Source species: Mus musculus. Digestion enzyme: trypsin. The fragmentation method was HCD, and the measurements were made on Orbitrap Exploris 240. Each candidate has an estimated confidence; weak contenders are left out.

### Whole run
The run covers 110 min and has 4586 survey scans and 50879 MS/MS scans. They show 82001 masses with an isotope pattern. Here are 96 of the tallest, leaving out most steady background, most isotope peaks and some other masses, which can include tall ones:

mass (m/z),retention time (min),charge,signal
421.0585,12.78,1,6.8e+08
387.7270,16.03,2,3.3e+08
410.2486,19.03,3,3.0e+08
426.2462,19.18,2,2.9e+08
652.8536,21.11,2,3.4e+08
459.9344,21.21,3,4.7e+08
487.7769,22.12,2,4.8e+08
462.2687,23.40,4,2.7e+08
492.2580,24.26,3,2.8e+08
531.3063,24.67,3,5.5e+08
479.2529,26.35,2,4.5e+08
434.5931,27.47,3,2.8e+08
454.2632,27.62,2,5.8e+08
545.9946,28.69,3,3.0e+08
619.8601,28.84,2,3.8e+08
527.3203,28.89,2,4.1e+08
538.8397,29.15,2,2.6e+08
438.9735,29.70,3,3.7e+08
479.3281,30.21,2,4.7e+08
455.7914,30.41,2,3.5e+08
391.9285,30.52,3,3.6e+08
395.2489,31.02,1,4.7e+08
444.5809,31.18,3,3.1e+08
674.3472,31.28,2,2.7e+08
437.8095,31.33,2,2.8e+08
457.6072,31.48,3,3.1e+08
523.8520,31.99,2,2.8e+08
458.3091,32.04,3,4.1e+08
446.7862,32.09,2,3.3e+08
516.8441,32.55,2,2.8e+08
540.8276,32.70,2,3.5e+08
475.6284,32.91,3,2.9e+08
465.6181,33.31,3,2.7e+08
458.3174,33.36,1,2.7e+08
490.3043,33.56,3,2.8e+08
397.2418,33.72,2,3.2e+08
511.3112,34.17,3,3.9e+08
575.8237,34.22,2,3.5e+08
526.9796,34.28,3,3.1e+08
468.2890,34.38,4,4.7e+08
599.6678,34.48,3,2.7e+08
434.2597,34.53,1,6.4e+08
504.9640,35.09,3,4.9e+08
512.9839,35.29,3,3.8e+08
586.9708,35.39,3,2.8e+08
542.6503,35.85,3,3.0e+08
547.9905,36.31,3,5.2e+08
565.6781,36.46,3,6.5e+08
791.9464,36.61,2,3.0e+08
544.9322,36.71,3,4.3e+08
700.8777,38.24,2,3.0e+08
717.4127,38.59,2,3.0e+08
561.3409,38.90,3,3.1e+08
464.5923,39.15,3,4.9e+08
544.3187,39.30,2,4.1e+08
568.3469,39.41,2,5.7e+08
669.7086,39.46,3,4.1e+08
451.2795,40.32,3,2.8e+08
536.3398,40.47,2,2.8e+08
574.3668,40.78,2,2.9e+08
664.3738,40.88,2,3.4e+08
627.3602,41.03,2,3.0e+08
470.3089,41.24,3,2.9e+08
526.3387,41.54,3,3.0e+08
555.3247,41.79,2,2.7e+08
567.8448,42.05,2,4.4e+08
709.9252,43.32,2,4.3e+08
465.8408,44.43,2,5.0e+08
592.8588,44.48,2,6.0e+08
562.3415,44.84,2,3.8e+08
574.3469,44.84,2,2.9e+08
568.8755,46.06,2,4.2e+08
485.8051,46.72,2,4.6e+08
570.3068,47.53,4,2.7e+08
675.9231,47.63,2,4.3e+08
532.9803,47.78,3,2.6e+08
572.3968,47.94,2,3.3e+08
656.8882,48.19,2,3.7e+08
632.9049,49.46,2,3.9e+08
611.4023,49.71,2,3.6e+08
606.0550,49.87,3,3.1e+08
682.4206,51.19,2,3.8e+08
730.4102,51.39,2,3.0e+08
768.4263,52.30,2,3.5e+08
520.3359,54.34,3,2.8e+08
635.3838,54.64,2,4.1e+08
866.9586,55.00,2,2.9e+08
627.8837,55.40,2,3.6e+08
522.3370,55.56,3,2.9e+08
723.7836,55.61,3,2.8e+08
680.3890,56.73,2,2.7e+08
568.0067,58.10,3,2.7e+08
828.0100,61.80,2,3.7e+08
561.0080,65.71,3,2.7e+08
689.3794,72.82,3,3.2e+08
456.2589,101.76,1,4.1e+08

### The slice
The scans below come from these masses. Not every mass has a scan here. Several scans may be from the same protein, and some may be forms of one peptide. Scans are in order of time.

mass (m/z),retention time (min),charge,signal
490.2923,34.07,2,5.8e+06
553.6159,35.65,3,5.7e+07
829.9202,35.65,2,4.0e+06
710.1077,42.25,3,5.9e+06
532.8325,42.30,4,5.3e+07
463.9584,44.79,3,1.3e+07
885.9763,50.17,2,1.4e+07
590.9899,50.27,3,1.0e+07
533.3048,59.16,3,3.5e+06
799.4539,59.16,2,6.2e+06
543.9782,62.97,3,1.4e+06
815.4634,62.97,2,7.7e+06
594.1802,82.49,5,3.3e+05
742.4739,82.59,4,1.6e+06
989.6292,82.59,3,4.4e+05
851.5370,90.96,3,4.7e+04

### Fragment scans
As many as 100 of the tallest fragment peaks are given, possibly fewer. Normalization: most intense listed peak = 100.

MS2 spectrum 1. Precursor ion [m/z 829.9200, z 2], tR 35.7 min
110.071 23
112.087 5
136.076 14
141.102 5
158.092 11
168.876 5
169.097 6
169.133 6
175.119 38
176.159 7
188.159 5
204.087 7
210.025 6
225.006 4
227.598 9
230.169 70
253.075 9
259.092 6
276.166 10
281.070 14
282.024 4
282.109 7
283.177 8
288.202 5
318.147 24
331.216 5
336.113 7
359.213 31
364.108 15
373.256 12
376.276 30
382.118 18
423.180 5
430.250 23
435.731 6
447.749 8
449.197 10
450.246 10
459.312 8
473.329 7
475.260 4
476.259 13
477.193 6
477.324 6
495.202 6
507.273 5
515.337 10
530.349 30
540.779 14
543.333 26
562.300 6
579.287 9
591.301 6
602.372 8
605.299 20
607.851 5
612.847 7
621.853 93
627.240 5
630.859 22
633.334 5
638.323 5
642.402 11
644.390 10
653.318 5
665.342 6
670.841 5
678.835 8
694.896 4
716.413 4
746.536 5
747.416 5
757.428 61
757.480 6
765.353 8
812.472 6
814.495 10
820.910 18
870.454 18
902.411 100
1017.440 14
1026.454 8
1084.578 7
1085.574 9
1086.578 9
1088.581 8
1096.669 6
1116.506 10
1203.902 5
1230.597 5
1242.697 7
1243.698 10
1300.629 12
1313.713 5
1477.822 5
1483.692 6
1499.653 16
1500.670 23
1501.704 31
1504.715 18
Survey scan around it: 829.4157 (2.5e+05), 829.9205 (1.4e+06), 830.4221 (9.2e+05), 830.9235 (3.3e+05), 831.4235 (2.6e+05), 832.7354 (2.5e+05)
Call: [+229.1629]-EALVDHGEEFAGR
Chance of being right: 0.99
From: Cytochrome P450 2C50 (Cyp2c50, Q91X77) (or a close relative)
Peak annotations: 175.119 (y1) | 450.246 (y4) | 579.287 (y5) | 765.353 (y7) | 902.411 (y8) | 1017.440 (y9) | 1116.506 (y10) | 1300.629 (y12) | 359.213 (b1) | 430.250 (b2) | 543.333 (b3) | 642.402 (b4) | 757.428 (b5) | 447.749 (b6^2) | 476.259 (b7^2) | 540.779 (b8^2) | 605.299 (b9^2) | 678.835 (b10^2) | 158.092 (y1-17) | 331.216 (a1) | 515.337 (a3) | 820.910 (p-18^2) | 110.071 (imm. H) | 112.087 (imm. R-17) | 230.169 (cleaved tag)

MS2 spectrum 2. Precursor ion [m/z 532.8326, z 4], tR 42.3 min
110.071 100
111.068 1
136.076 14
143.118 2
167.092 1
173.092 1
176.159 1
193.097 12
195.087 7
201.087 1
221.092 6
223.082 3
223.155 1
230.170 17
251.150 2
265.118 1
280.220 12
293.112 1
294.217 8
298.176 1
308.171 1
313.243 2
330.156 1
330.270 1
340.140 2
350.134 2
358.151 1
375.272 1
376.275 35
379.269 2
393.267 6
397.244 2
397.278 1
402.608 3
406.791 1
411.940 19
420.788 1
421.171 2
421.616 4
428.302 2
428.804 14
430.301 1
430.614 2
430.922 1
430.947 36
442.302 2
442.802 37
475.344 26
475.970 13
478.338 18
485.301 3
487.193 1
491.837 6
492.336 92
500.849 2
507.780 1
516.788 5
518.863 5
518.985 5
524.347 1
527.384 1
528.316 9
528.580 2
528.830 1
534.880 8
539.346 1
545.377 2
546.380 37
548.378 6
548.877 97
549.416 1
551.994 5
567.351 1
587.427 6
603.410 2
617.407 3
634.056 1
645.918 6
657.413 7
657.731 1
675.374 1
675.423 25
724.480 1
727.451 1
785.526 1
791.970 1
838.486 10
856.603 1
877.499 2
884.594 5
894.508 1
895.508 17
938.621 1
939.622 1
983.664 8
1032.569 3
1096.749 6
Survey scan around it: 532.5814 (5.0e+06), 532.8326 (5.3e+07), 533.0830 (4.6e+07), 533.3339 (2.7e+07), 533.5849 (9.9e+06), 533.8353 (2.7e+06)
Call: [+229.1629]-K[+229.1629]PTVVLHGYEAVK[+229.1629]
Chance of being right: 0.99
From: Cytochrome P450 2C50 (Cyp2c50, Q91X77) (or a close relative)
Peak annotations: 376.275 (y1) | 475.344 (y2) | 546.380 (y3) | 675.423 (y4) | 838.486 (y5) | 895.508 (y6) | 1032.569 (y7) | 516.788 (y7^2) | 587.427 (b1) | 294.217 (b1^2) | 785.526 (b3) | 393.267 (b3^2) | 884.594 (b4) | 442.802 (b4^2) | 983.664 (b5) | 492.336 (b5^2) | 1096.749 (b6) | 548.877 (b6^2) | 617.407 (b7^2) | 411.940 (b7^3) | 645.918 (b8^2) | 430.947 (b8^3) | 727.451 (b9^2) | 485.301 (b9^3) | 791.970 (b10^2) | 528.316 (b10^3) | 551.994 (b11^3) | 657.413 (y4-18) | 877.499 (y6-18) | 507.780 (y7-18^2) | 856.603 (a4) | 528.580 (p-17^4) | 167.092 (internal HG-28) | 173.092 (internal EA-28) | 193.097 (internal GY-28) | 195.087 (internal HG) | 201.087 (internal EA) | 221.092 (internal GY) | 223.155 (internal LH-28) | 251.150 (internal LH) | 265.118 (internal YE-28) | 293.112 (internal YE) | 298.176 (internal PTV) | 308.171 (internal LHG) | 350.134 (internal GYE) | 358.151 (internal HGY) | 397.244 (internal PTVV) | 421.171 (internal GYEA) | 487.193 (internal HGYE) | 110.071 (imm. H) | 136.076 (imm. Y) | 230.170 (cleaved tag) | 528.830 (p-17^4+i)

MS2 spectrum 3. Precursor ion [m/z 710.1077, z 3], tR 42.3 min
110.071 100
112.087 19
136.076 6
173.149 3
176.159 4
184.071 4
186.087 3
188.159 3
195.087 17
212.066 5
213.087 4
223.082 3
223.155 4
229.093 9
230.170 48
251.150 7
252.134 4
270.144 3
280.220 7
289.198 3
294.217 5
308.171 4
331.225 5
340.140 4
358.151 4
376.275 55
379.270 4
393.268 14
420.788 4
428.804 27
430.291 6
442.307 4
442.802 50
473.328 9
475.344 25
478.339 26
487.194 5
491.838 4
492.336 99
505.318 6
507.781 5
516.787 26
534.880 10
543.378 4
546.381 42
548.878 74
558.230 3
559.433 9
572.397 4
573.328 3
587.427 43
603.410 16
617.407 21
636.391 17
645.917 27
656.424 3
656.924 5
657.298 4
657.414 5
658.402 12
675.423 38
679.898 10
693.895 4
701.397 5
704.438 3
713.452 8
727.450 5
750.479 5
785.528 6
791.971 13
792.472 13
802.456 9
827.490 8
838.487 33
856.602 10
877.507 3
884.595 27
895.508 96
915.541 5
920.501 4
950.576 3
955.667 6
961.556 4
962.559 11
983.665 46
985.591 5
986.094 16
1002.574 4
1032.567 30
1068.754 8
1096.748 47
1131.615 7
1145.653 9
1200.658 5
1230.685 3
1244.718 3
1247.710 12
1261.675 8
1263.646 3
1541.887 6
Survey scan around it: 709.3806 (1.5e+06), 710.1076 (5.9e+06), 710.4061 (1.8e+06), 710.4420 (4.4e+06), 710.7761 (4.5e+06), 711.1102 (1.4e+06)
The same neutral mass as scan 2, in a different charge state and at about the same time. Recurring here: that scan's y1, y2, y3, y4, y5, y6, y7 and y7^2.
Call: [+229.1629]-K[+229.1629]PTVVLHGYEAVK[+229.1629]
Chance of being right: 0.99
From: Cytochrome P450 2C50 (Cyp2c50, Q91X77) (or a close relative)
Peak annotations: 376.275 (y1) | 475.344 (y2) | 546.381 (y3) | 675.423 (y4) | 838.487 (y5) | 895.508 (y6) | 1032.567 (y7) | 516.787 (y7^2) | 1145.653 (y8) | 573.328 (y8^2) | 1244.718 (y9) | 1541.887 (y12) | 587.427 (b1) | 294.217 (b1^2) | 785.528 (b3) | 393.268 (b3^2) | 884.595 (b4) | 442.802 (b4^2) | 983.665 (b5) | 492.336 (b5^2) | 1096.748 (b6) | 548.878 (b6^2) | 617.407 (b7^2) | 645.917 (b8^2) | 727.450 (b9^2) | 791.971 (b10^2) | 827.490 (b11^2) | 657.414 (y4-18) | 658.402 (y4-17) | 507.781 (y7-18^2) | 559.433 (a1) | 856.602 (a4) | 955.667 (a5) | 1068.754 (a6) | 704.438 (p-17^3) | 195.087 (internal HG) | 223.155 (internal LH-28) | 251.150 (internal LH) | 308.171 (internal LHG) | 358.151 (internal HGY) | 487.194 (internal HGYE) | 110.071 (imm. H) | 136.076 (imm. Y) | 230.170 (cleaved tag) | 792.472 (b10^2+i)

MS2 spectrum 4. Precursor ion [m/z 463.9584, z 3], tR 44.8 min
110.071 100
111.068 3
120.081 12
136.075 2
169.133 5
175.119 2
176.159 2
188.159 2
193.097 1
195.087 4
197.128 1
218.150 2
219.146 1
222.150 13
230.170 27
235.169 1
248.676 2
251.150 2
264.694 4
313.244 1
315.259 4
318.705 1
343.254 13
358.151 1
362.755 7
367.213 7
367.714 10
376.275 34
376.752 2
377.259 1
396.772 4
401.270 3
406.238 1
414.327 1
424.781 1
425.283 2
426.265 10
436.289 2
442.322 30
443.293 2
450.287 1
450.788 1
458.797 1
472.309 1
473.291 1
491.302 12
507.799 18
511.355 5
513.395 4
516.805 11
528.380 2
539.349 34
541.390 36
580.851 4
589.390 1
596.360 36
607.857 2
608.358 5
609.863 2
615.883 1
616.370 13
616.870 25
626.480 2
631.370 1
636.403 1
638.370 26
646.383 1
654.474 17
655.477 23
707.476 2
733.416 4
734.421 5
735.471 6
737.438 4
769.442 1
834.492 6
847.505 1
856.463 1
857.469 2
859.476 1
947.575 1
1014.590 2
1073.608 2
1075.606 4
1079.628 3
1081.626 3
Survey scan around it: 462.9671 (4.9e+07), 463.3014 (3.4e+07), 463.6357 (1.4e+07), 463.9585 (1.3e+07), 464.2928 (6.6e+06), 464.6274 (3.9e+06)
Call: [+229.1629]-GRIPVFDK[+229.1629]
Chance of being right: 0.50
Lower-ranked matches: [+229.1629]-GRLPVFDK[+229.1629] (confidence 0.50)
Leucine and isoleucine cannot be told apart here.
From: Cytochrome P450 2C50 (Cyp2c50, Q91X77) (or a close relative)
Peak annotations, taking the likeliest candidate: 376.275 (y1) | 491.302 (y2) | 638.370 (y3) | 737.438 (y4) | 834.492 (y5) | 947.575 (y6) | 443.293 (b2) | 222.150 (b2^2) | 376.752 (b5^2) | 450.287 (b6^2) | 1014.590 (b7) | 507.799 (b7^2) | 473.291 (y2-18) | 425.283 (b2-18) | 426.265 (b2-17) | 539.349 (b3-17) | 636.403 (b4-17) | 318.705 (b4-17^2) | 735.471 (b5-17) | 528.380 (a3) | 120.081 (imm. F) | 230.170 (cleaved tag) | 450.788 (b6^2+i)
Likely also present: [+229.1629]-IVVLHGYK[+229.1629] (3+), giving 442.322 (b2) | 541.390 (b3) | 596.360 (y3) | 654.474 (b4) | 733.416 (y4)

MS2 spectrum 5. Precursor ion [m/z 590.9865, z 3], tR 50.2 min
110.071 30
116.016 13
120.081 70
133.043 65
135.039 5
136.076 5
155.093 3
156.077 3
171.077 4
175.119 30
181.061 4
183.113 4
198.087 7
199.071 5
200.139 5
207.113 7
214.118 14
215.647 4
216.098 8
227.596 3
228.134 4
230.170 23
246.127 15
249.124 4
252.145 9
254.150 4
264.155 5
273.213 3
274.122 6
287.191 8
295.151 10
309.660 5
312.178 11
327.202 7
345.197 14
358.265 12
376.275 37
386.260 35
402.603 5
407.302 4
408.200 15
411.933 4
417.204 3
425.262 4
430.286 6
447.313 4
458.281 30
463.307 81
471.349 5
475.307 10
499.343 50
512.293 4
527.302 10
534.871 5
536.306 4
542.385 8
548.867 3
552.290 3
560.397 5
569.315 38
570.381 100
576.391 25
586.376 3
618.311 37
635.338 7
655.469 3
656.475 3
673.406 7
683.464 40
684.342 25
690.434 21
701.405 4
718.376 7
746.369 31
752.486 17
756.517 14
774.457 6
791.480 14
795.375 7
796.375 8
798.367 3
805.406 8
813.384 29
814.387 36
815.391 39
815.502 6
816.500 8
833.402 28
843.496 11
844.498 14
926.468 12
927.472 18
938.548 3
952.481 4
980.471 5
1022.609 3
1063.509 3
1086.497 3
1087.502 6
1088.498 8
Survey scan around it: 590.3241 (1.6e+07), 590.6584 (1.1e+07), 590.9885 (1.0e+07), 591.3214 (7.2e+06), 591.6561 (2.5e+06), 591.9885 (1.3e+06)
Call: [+229.1629]-DIC[+57.0215]QSFTNLSK[+229.1629]
Chance of being right: 0.99
From: Cytochrome P450 2C50 (Cyp2c50, Q91X77) (or a close relative)
Peak annotations: 376.275 (y1) | 463.307 (y2) | 576.391 (y3) | 690.434 (y4) | 791.480 (y5) | 938.548 (y6) | 345.197 (b1) | 458.281 (b2) | 618.311 (b3) | 746.369 (b4) | 833.402 (b5) | 980.471 (b6) | 358.265 (y1-18) | 673.406 (y4-17) | 774.457 (y5-17) | 815.391 (b5-18) | 1063.509 (b7-18) | 430.286 (a2) | 718.376 (a4) | 805.406 (a5) | 952.481 (a6) | 120.081 (imm. F) | 133.043 (imm. C(cam)) | 230.170 (cleaved tag)

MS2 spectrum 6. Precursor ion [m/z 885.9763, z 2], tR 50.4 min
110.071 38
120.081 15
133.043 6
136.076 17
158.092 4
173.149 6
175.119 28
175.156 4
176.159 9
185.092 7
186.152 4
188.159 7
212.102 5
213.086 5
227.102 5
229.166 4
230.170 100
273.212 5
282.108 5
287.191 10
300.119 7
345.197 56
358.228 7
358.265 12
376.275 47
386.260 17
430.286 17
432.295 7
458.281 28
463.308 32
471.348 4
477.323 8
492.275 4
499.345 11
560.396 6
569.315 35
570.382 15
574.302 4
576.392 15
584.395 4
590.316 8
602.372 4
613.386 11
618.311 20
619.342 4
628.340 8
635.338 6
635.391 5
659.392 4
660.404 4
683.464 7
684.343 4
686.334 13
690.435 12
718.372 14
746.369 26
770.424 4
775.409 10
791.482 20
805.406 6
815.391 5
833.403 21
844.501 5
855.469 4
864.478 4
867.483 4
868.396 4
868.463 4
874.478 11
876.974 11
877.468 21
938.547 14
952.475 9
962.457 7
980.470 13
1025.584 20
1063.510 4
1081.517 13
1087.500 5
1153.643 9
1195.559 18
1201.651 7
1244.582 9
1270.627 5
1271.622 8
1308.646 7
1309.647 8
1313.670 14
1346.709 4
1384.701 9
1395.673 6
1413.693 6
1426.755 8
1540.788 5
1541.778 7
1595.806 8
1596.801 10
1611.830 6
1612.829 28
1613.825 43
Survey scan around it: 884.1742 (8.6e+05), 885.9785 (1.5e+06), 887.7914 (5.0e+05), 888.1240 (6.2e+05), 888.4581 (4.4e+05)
Same neutral mass as scan 5, in a different charge state and at about the same time. Recurring here: scan 5's b5, b6, y1, y2, y3, y4, y5 and y6.
Call: [+229.1629]-DIC[+57.0215]QSFTNLSK[+229.1629]
Chance of being right: 0.99
From: Cytochrome P450 2C50 (Cyp2c50, Q91X77) (or a close relative)
Peak annotations: 376.275 (y1) | 463.308 (y2) | 576.392 (y3) | 690.435 (y4) | 791.482 (y5) | 938.547 (y6) | 1025.584 (y7) | 1153.643 (y8) | 1313.670 (y9) | 1426.755 (y10) | 345.197 (b1) | 458.281 (b2) | 618.311 (b3) | 746.369 (b4) | 833.403 (b5) | 980.470 (b6) | 1081.517 (b7) | 1195.559 (b8) | 1308.646 (b9) | 1395.673 (b10) | 358.265 (y1-18) | 815.391 (b5-18) | 962.457 (b6-18) | 1063.510 (b7-18) | 430.286 (a2) | 590.316 (a3) | 718.372 (a4) | 805.406 (a5) | 952.475 (a6) | 876.974 (p-18^2) | 877.468 (p-17^2) | 120.081 (imm. F) | 133.043 (imm. C(cam)) | 230.170 (cleaved tag) | 1309.647 (b9+i)

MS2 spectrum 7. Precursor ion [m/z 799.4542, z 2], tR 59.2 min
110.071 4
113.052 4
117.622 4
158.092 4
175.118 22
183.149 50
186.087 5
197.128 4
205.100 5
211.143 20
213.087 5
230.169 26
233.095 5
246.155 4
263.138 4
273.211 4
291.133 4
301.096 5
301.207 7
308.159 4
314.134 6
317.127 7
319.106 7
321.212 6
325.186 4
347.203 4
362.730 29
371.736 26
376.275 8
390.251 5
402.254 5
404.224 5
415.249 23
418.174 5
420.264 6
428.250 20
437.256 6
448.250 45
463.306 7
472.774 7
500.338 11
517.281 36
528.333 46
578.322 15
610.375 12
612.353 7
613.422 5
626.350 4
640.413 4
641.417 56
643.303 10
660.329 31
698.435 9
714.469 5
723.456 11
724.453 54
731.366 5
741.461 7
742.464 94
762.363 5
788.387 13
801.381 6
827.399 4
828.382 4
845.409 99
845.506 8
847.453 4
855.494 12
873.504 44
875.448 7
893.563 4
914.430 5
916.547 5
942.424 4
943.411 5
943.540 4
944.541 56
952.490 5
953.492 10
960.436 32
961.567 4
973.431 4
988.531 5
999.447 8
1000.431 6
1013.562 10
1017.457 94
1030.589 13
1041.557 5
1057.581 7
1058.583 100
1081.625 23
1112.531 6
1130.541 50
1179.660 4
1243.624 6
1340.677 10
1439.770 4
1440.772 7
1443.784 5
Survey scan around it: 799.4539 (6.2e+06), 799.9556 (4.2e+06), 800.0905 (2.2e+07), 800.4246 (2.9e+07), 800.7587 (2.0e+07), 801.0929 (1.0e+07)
Call: [+229.1629]-ATN[+0.9840]GMGIIFSK[+229.1629]
Chance of being right: 0.90
From: Cytochrome P450 2C50 (Cyp2c50, Q91X77)
Peak annotations: 376.275 (y1) | 463.306 (y2) | 610.375 (y3) | 723.456 (y4) | 893.563 (y6) | 1081.625 (y8) | 301.207 (b1) | 402.254 (b2) | 517.281 (b3) | 762.363 (b6) | 875.448 (b7) | 988.531 (b8) | 273.211 (a1) | 847.453 (a7) | 230.169 (cleaved tag)

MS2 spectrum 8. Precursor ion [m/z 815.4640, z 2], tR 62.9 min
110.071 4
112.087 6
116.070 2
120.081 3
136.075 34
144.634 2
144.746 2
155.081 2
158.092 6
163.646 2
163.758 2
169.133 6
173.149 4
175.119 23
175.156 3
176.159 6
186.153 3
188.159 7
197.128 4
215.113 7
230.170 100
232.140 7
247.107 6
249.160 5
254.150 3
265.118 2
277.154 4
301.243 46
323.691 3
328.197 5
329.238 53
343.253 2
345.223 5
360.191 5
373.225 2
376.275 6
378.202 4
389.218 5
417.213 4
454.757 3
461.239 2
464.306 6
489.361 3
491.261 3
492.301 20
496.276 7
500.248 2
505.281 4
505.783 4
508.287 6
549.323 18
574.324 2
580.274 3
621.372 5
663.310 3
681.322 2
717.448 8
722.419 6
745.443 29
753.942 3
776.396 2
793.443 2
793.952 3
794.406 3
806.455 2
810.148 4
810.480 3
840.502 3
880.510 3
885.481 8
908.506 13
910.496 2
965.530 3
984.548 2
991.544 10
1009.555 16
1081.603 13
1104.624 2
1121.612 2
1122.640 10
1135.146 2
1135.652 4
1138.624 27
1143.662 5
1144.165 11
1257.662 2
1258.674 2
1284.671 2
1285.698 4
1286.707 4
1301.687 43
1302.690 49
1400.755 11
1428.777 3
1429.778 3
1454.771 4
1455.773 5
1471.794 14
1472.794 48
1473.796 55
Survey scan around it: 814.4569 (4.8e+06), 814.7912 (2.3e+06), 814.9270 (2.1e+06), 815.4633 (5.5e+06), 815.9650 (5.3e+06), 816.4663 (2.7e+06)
Call: [+229.1629]-VYGPVYTLYLGR
Chance of being right: 0.99
From: Cytochrome P450 2C50 (Cyp2c50, Q91X77) (or a close relative)
Peak annotations: 175.119 (y1) | 232.140 (y2) | 345.223 (y3) | 508.287 (y4) | 621.372 (y5) | 722.419 (y6) | 885.481 (y7) | 984.548 (y8) | 1081.603 (y9) | 1138.624 (y10) | 1301.687 (y11) | 329.238 (b1) | 492.301 (b2) | 549.323 (b3) | 745.443 (b5) | 908.506 (b6) | 1009.555 (b7) | 1122.640 (b8) | 1285.698 (b9) | 158.092 (y1-17) | 215.113 (y2-17) | 328.197 (y3-17) | 491.261 (y4-17) | 1284.671 (y11-17) | 991.544 (b7-18) | 1104.624 (b8-18) | 301.243 (a1) | 464.306 (a2) | 717.448 (a5) | 880.510 (a6) | 806.455 (p-18^2) | 155.081 (internal GP) | 169.133 (internal PV-28) | 197.128 (internal PV) | 247.107 (internal YT-18) | 249.160 (internal LY-28) | 254.150 (internal GPV) | 265.118 (internal YT) | 277.154 (internal LY) | 360.191 (internal PVY) | 378.202 (internal YTL) | 417.213 (internal YGPV) | 461.239 (internal PVYT) | 574.324 (internal PVYTL) | 112.087 (imm. R-17) | 136.075 (imm. Y) | 230.170 (cleaved tag) | 1286.707 (b9+i) | 1302.690 (y11+i)

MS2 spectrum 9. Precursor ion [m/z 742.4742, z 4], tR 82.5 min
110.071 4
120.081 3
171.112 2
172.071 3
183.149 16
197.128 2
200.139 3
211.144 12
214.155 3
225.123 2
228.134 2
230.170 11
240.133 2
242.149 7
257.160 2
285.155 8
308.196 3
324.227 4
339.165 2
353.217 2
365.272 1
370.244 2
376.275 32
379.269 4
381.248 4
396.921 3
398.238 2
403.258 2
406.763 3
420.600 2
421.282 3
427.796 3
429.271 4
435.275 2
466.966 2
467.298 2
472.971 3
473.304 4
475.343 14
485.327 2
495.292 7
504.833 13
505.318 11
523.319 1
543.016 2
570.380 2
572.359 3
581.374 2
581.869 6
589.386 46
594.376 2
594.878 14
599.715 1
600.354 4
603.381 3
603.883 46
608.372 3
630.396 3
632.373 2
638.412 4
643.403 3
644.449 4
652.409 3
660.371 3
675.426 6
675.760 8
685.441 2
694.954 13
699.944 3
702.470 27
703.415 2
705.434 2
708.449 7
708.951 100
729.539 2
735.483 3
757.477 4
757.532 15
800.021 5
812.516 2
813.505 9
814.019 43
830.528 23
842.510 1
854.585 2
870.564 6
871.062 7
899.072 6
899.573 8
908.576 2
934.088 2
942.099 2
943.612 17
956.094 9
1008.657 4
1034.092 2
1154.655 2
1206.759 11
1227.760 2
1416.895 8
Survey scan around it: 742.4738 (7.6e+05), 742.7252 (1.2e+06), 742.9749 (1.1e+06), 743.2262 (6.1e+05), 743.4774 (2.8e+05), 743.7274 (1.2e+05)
Call: [+229.1629]-GK[+229.1629]LPPGPTPLPIIGNILQINVK[+229.1629]
Chance of being right: 0.99
From: Cytochrome P450 2C50 (Cyp2c50, Q91X77)
Peak annotations: 376.275 (y1) | 475.343 (y2) | 589.386 (y3) | 702.470 (y4) | 830.528 (y5) | 943.612 (y6) | 1227.760 (y9) | 644.449 (b2) | 757.532 (b3) | 379.269 (b3^2) | 854.585 (b4) | 427.796 (b4^2) | 1008.657 (b6) | 504.833 (b6^2) | 1206.759 (b8) | 603.883 (b8^2) | 652.409 (b9^2) | 1416.895 (b10) | 708.951 (b10^2) | 757.477 (b11^2) | 814.019 (b12^2) | 870.564 (b13^2) | 899.072 (b14^2) | 956.094 (b15^2) | 572.359 (y3-17) | 685.441 (y4-17) | 813.505 (y5-17) | 594.878 (b8-18^2) | 643.403 (b9-18^2) | 699.944 (b10-18^2) | 729.539 (a3) | 171.112 (internal IG) | 172.071 (internal GN) | 183.149 (internal LP-28) | 200.139 (internal NI-28) | 211.144 (internal LP) | 214.155 (internal LQ-28) | 228.134 (internal NI) | 242.149 (internal LQ) | 285.155 (internal IGN) | 308.196 (internal LPP) | 324.227 (internal LPI) | 381.248 (internal PIIG) | 398.238 (internal IIGN) | 421.282 (internal PLPI) | 495.292 (internal PIIGN) | 608.372 (internal PIIGNI) | 230.170 (cleaved tag) | 871.062 (b13^2+i) | 899.573 (b14^2+i)

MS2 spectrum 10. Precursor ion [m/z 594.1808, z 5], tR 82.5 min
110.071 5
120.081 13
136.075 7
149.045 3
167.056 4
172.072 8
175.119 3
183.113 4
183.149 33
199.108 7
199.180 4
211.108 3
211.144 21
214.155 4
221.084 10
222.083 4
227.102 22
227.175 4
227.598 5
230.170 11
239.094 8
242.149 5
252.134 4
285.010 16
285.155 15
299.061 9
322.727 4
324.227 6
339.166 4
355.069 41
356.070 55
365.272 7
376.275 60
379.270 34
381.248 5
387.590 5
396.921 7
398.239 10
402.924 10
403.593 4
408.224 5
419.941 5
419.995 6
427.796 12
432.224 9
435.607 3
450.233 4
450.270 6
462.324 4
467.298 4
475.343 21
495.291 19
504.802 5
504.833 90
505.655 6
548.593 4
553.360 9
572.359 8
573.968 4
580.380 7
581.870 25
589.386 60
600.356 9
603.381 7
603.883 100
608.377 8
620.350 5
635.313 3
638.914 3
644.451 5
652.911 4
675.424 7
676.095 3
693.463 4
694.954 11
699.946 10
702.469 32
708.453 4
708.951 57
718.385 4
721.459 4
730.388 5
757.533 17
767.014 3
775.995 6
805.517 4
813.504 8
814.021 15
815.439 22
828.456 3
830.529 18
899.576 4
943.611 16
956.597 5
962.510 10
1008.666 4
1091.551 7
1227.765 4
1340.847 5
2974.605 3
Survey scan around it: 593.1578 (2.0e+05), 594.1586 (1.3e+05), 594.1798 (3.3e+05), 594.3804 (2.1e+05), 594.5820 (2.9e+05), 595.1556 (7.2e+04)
Same neutral mass as scan 9, at another charge and at about the same time. Shared peaks include scan 9's b12^2, y1, y2, y3, y4, y5, y6 and y9.
Call: [+229.1629]-GK[+229.1629]LPPGPTPLPIIGNILQINVK[+229.1629]
Chance of being right: 0.99
From: Cytochrome P450 2C50 (Cyp2c50, Q91X77)
Peak annotations: 376.275 (y1) | 475.343 (y2) | 589.386 (y3) | 702.469 (y4) | 830.529 (y5) | 943.611 (y6) | 1227.765 (y9) | 1340.847 (y10) | 775.995 (y12^2) | 644.451 (b2) | 322.727 (b2^2) | 757.533 (b3) | 379.270 (b3^2) | 427.796 (b4^2) | 1008.666 (b6) | 504.833 (b6^2) | 553.360 (b7^2) | 603.883 (b8^2) | 708.951 (b10^2) | 814.021 (b12^2) | 572.359 (y3-17) | 813.504 (y5-17) | 699.946 (b10-18^2) | 172.072 (internal GN) | 183.149 (internal LP-28) | 199.108 (internal PT) | 199.180 (internal II-28) | 211.144 (internal LP) | 214.155 (internal LQ-28) | 227.175 (internal II) | 242.149 (internal LQ) | 252.134 (internal PPG) | 285.155 (internal IGN) | 324.227 (internal LPI) | 381.248 (internal PIIG) | 398.239 (internal IIGN) | 450.233 (internal PPGPT) | 495.291 (internal PIIGN) | 608.377 (internal PIIGNI) | 230.170 (cleaved tag)

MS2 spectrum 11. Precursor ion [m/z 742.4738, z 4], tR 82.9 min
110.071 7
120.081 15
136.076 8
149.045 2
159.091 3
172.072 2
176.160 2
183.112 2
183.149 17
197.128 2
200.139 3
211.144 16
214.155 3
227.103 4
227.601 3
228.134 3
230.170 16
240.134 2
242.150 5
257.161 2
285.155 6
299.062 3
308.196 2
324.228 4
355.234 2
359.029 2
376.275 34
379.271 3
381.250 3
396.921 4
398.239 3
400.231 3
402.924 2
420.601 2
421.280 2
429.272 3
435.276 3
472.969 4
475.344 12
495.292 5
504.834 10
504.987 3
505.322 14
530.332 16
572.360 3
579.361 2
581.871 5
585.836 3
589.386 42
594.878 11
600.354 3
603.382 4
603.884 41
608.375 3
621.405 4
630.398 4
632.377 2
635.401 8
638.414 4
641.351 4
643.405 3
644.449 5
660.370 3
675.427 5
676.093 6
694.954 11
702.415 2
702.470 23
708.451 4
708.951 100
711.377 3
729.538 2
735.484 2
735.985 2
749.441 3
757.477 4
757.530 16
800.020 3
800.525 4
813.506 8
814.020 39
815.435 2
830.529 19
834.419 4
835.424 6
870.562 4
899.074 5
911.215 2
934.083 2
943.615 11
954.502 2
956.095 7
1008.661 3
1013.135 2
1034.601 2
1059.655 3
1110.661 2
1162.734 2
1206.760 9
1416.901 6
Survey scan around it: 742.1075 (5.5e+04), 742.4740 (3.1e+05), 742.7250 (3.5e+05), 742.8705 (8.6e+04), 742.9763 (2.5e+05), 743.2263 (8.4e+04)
Same neutral mass as scan 10, at another charge and at about the same time. The peaks in common include scan 10's b10^2, b12^2, y1, y2, y3, y4, y5 and y6.
Call: [+229.1629]-GK[+229.1629]LPPGPTPLPIIGNILQINVK[+229.1629]
Chance of being right: 0.99
From: Cytochrome P450 2C50 (Cyp2c50, Q91X77)
Peak annotations: 376.275 (y1) | 475.344 (y2) | 589.386 (y3) | 702.470 (y4) | 830.529 (y5) | 943.615 (y6) | 644.449 (b2) | 757.530 (b3) | 379.271 (b3^2) | 1008.661 (b6) | 504.834 (b6^2) | 1206.760 (b8) | 603.884 (b8^2) | 1416.901 (b10) | 708.951 (b10^2) | 757.477 (b11^2) | 814.020 (b12^2) | 870.562 (b13^2) | 899.074 (b14^2) | 956.095 (b15^2) | 572.360 (y3-17) | 813.506 (y5-17) | 594.878 (b8-18^2) | 643.405 (b9-18^2) | 729.538 (a3) | 172.072 (internal GN) | 183.149 (internal LP-28) | 200.139 (internal NI-28) | 211.144 (internal LP) | 214.155 (internal LQ-28) | 228.134 (internal NI) | 242.150 (internal LQ) | 285.155 (internal IGN) | 308.196 (internal LPP) | 324.228 (internal LPI) | 355.234 (internal ILQ) | 381.250 (internal PIIG) | 398.239 (internal IIGN) | 421.280 (internal PLPI) | 495.292 (internal PIIGN) | 608.375 (internal PIIGNI) | 230.170 (cleaved tag)

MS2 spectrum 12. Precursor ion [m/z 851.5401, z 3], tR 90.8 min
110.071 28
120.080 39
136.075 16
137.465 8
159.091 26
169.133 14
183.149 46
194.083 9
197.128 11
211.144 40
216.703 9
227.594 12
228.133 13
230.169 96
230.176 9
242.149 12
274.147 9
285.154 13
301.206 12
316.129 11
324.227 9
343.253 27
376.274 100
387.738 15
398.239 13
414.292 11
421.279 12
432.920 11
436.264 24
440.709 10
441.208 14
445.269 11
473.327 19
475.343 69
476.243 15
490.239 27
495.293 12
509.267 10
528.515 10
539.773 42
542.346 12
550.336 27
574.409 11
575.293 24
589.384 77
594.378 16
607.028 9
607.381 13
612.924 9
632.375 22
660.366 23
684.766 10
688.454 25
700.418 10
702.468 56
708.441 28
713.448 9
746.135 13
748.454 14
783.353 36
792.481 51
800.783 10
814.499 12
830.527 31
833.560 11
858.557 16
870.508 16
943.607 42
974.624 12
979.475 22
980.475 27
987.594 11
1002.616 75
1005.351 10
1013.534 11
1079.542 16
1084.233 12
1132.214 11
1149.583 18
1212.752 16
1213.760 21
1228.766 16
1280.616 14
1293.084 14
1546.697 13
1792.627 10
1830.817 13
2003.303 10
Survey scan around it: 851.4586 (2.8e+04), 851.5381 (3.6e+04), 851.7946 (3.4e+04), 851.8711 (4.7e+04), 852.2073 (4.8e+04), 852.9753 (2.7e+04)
Against scan 11, this peptide measures about 414.27 Da lighter. Recurring here: scan 11's y1, y2, y3, y4, y5 and y6. Shifted by that mass: that scan's b3 to 343.253 (b1 here), b8 to 792.481 (b6 here), b10 to 1002.616 (b8 here).
Call: [+229.1629]-LPPGPTPLPIIGNILQINVK[+229.1629]
Chance of being right: 0.99
From: Cytochrome P450 2C50 (Cyp2c50, Q91X77)
Peak annotations: 376.274 (y1) | 475.343 (y2) | 589.384 (y3) | 702.468 (y4) | 830.527 (y5) | 943.607 (y6) | 343.253 (b1) | 594.378 (b4) | 792.481 (b6) | 1002.616 (b8) | 1212.752 (b10) | 974.624 (a8) | 285.154 (internal IGN) | 324.227 (internal LPI) | 398.239 (internal IIGN) | 421.279 (internal PLPI) | 495.293 (internal PIIGN) | 230.169 (cleaved tag) | 1213.760 (b10+i)

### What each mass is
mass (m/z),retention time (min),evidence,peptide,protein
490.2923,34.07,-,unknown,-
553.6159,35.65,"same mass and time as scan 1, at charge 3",[+229.1629]-EALVDHGEEFAGR,Cyp2c50 (or a close relative)
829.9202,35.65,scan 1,[+229.1629]-EALVDHGEEFAGR,Cyp2c50 (or a close relative)
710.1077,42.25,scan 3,[+229.1629]-K[+229.1629]PTVVLHGYEAVK[+229.1629],Cyp2c50 (or a close relative)
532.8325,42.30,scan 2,[+229.1629]-K[+229.1629]PTVVLHGYEAVK[+229.1629],Cyp2c50 (or a close relative)
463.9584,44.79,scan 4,[+229.1629]-GRIPVFDK[+229.1629] (I or L uncertain),Cyp2c50 (or a close relative)
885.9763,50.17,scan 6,[+229.1629]-DIC[+57.0215]QSFTNLSK[+229.1629],Cyp2c50 (or a close relative)
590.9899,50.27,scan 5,[+229.1629]-DIC[+57.0215]QSFTNLSK[+229.1629],Cyp2c50 (or a close relative)
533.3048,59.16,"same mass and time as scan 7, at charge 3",[+229.1629]-ATN[+0.9840]GMGIIFSK[+229.1629],Cyp2c50
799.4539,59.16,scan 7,[+229.1629]-ATN[+0.9840]GMGIIFSK[+229.1629],Cyp2c50
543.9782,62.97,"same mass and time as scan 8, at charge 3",[+229.1629]-VYGPVYTLYLGR,Cyp2c50 (or a close relative)
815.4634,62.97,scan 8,[+229.1629]-VYGPVYTLYLGR,Cyp2c50 (or a close relative)
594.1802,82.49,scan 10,[+229.1629]-GK[+229.1629]LPPGPTPLPIIGNILQINVK[+229.1629],Cyp2c50
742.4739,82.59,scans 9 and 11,[+229.1629]-GK[+229.1629]LPPGPTPLPIIGNILQINVK[+229.1629],Cyp2c50
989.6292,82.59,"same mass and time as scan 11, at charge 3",[+229.1629]-GK[+229.1629]LPPGPTPLPIIGNILQINVK[+229.1629],Cyp2c50
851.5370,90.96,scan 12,[+229.1629]-LPPGPTPLPIIGNILQINVK[+229.1629],Cyp2c50

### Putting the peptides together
- Scans 1, 2, 3, 4, 5, 6, 7, 8, 9, 10, 11 and 12: 8 peptides of Cytochrome P450 2C50 (Cyp2c50, Q91X77). These scans cover residues 27-116 of its 490 residues. 5 of the peptides could also come from a close relative.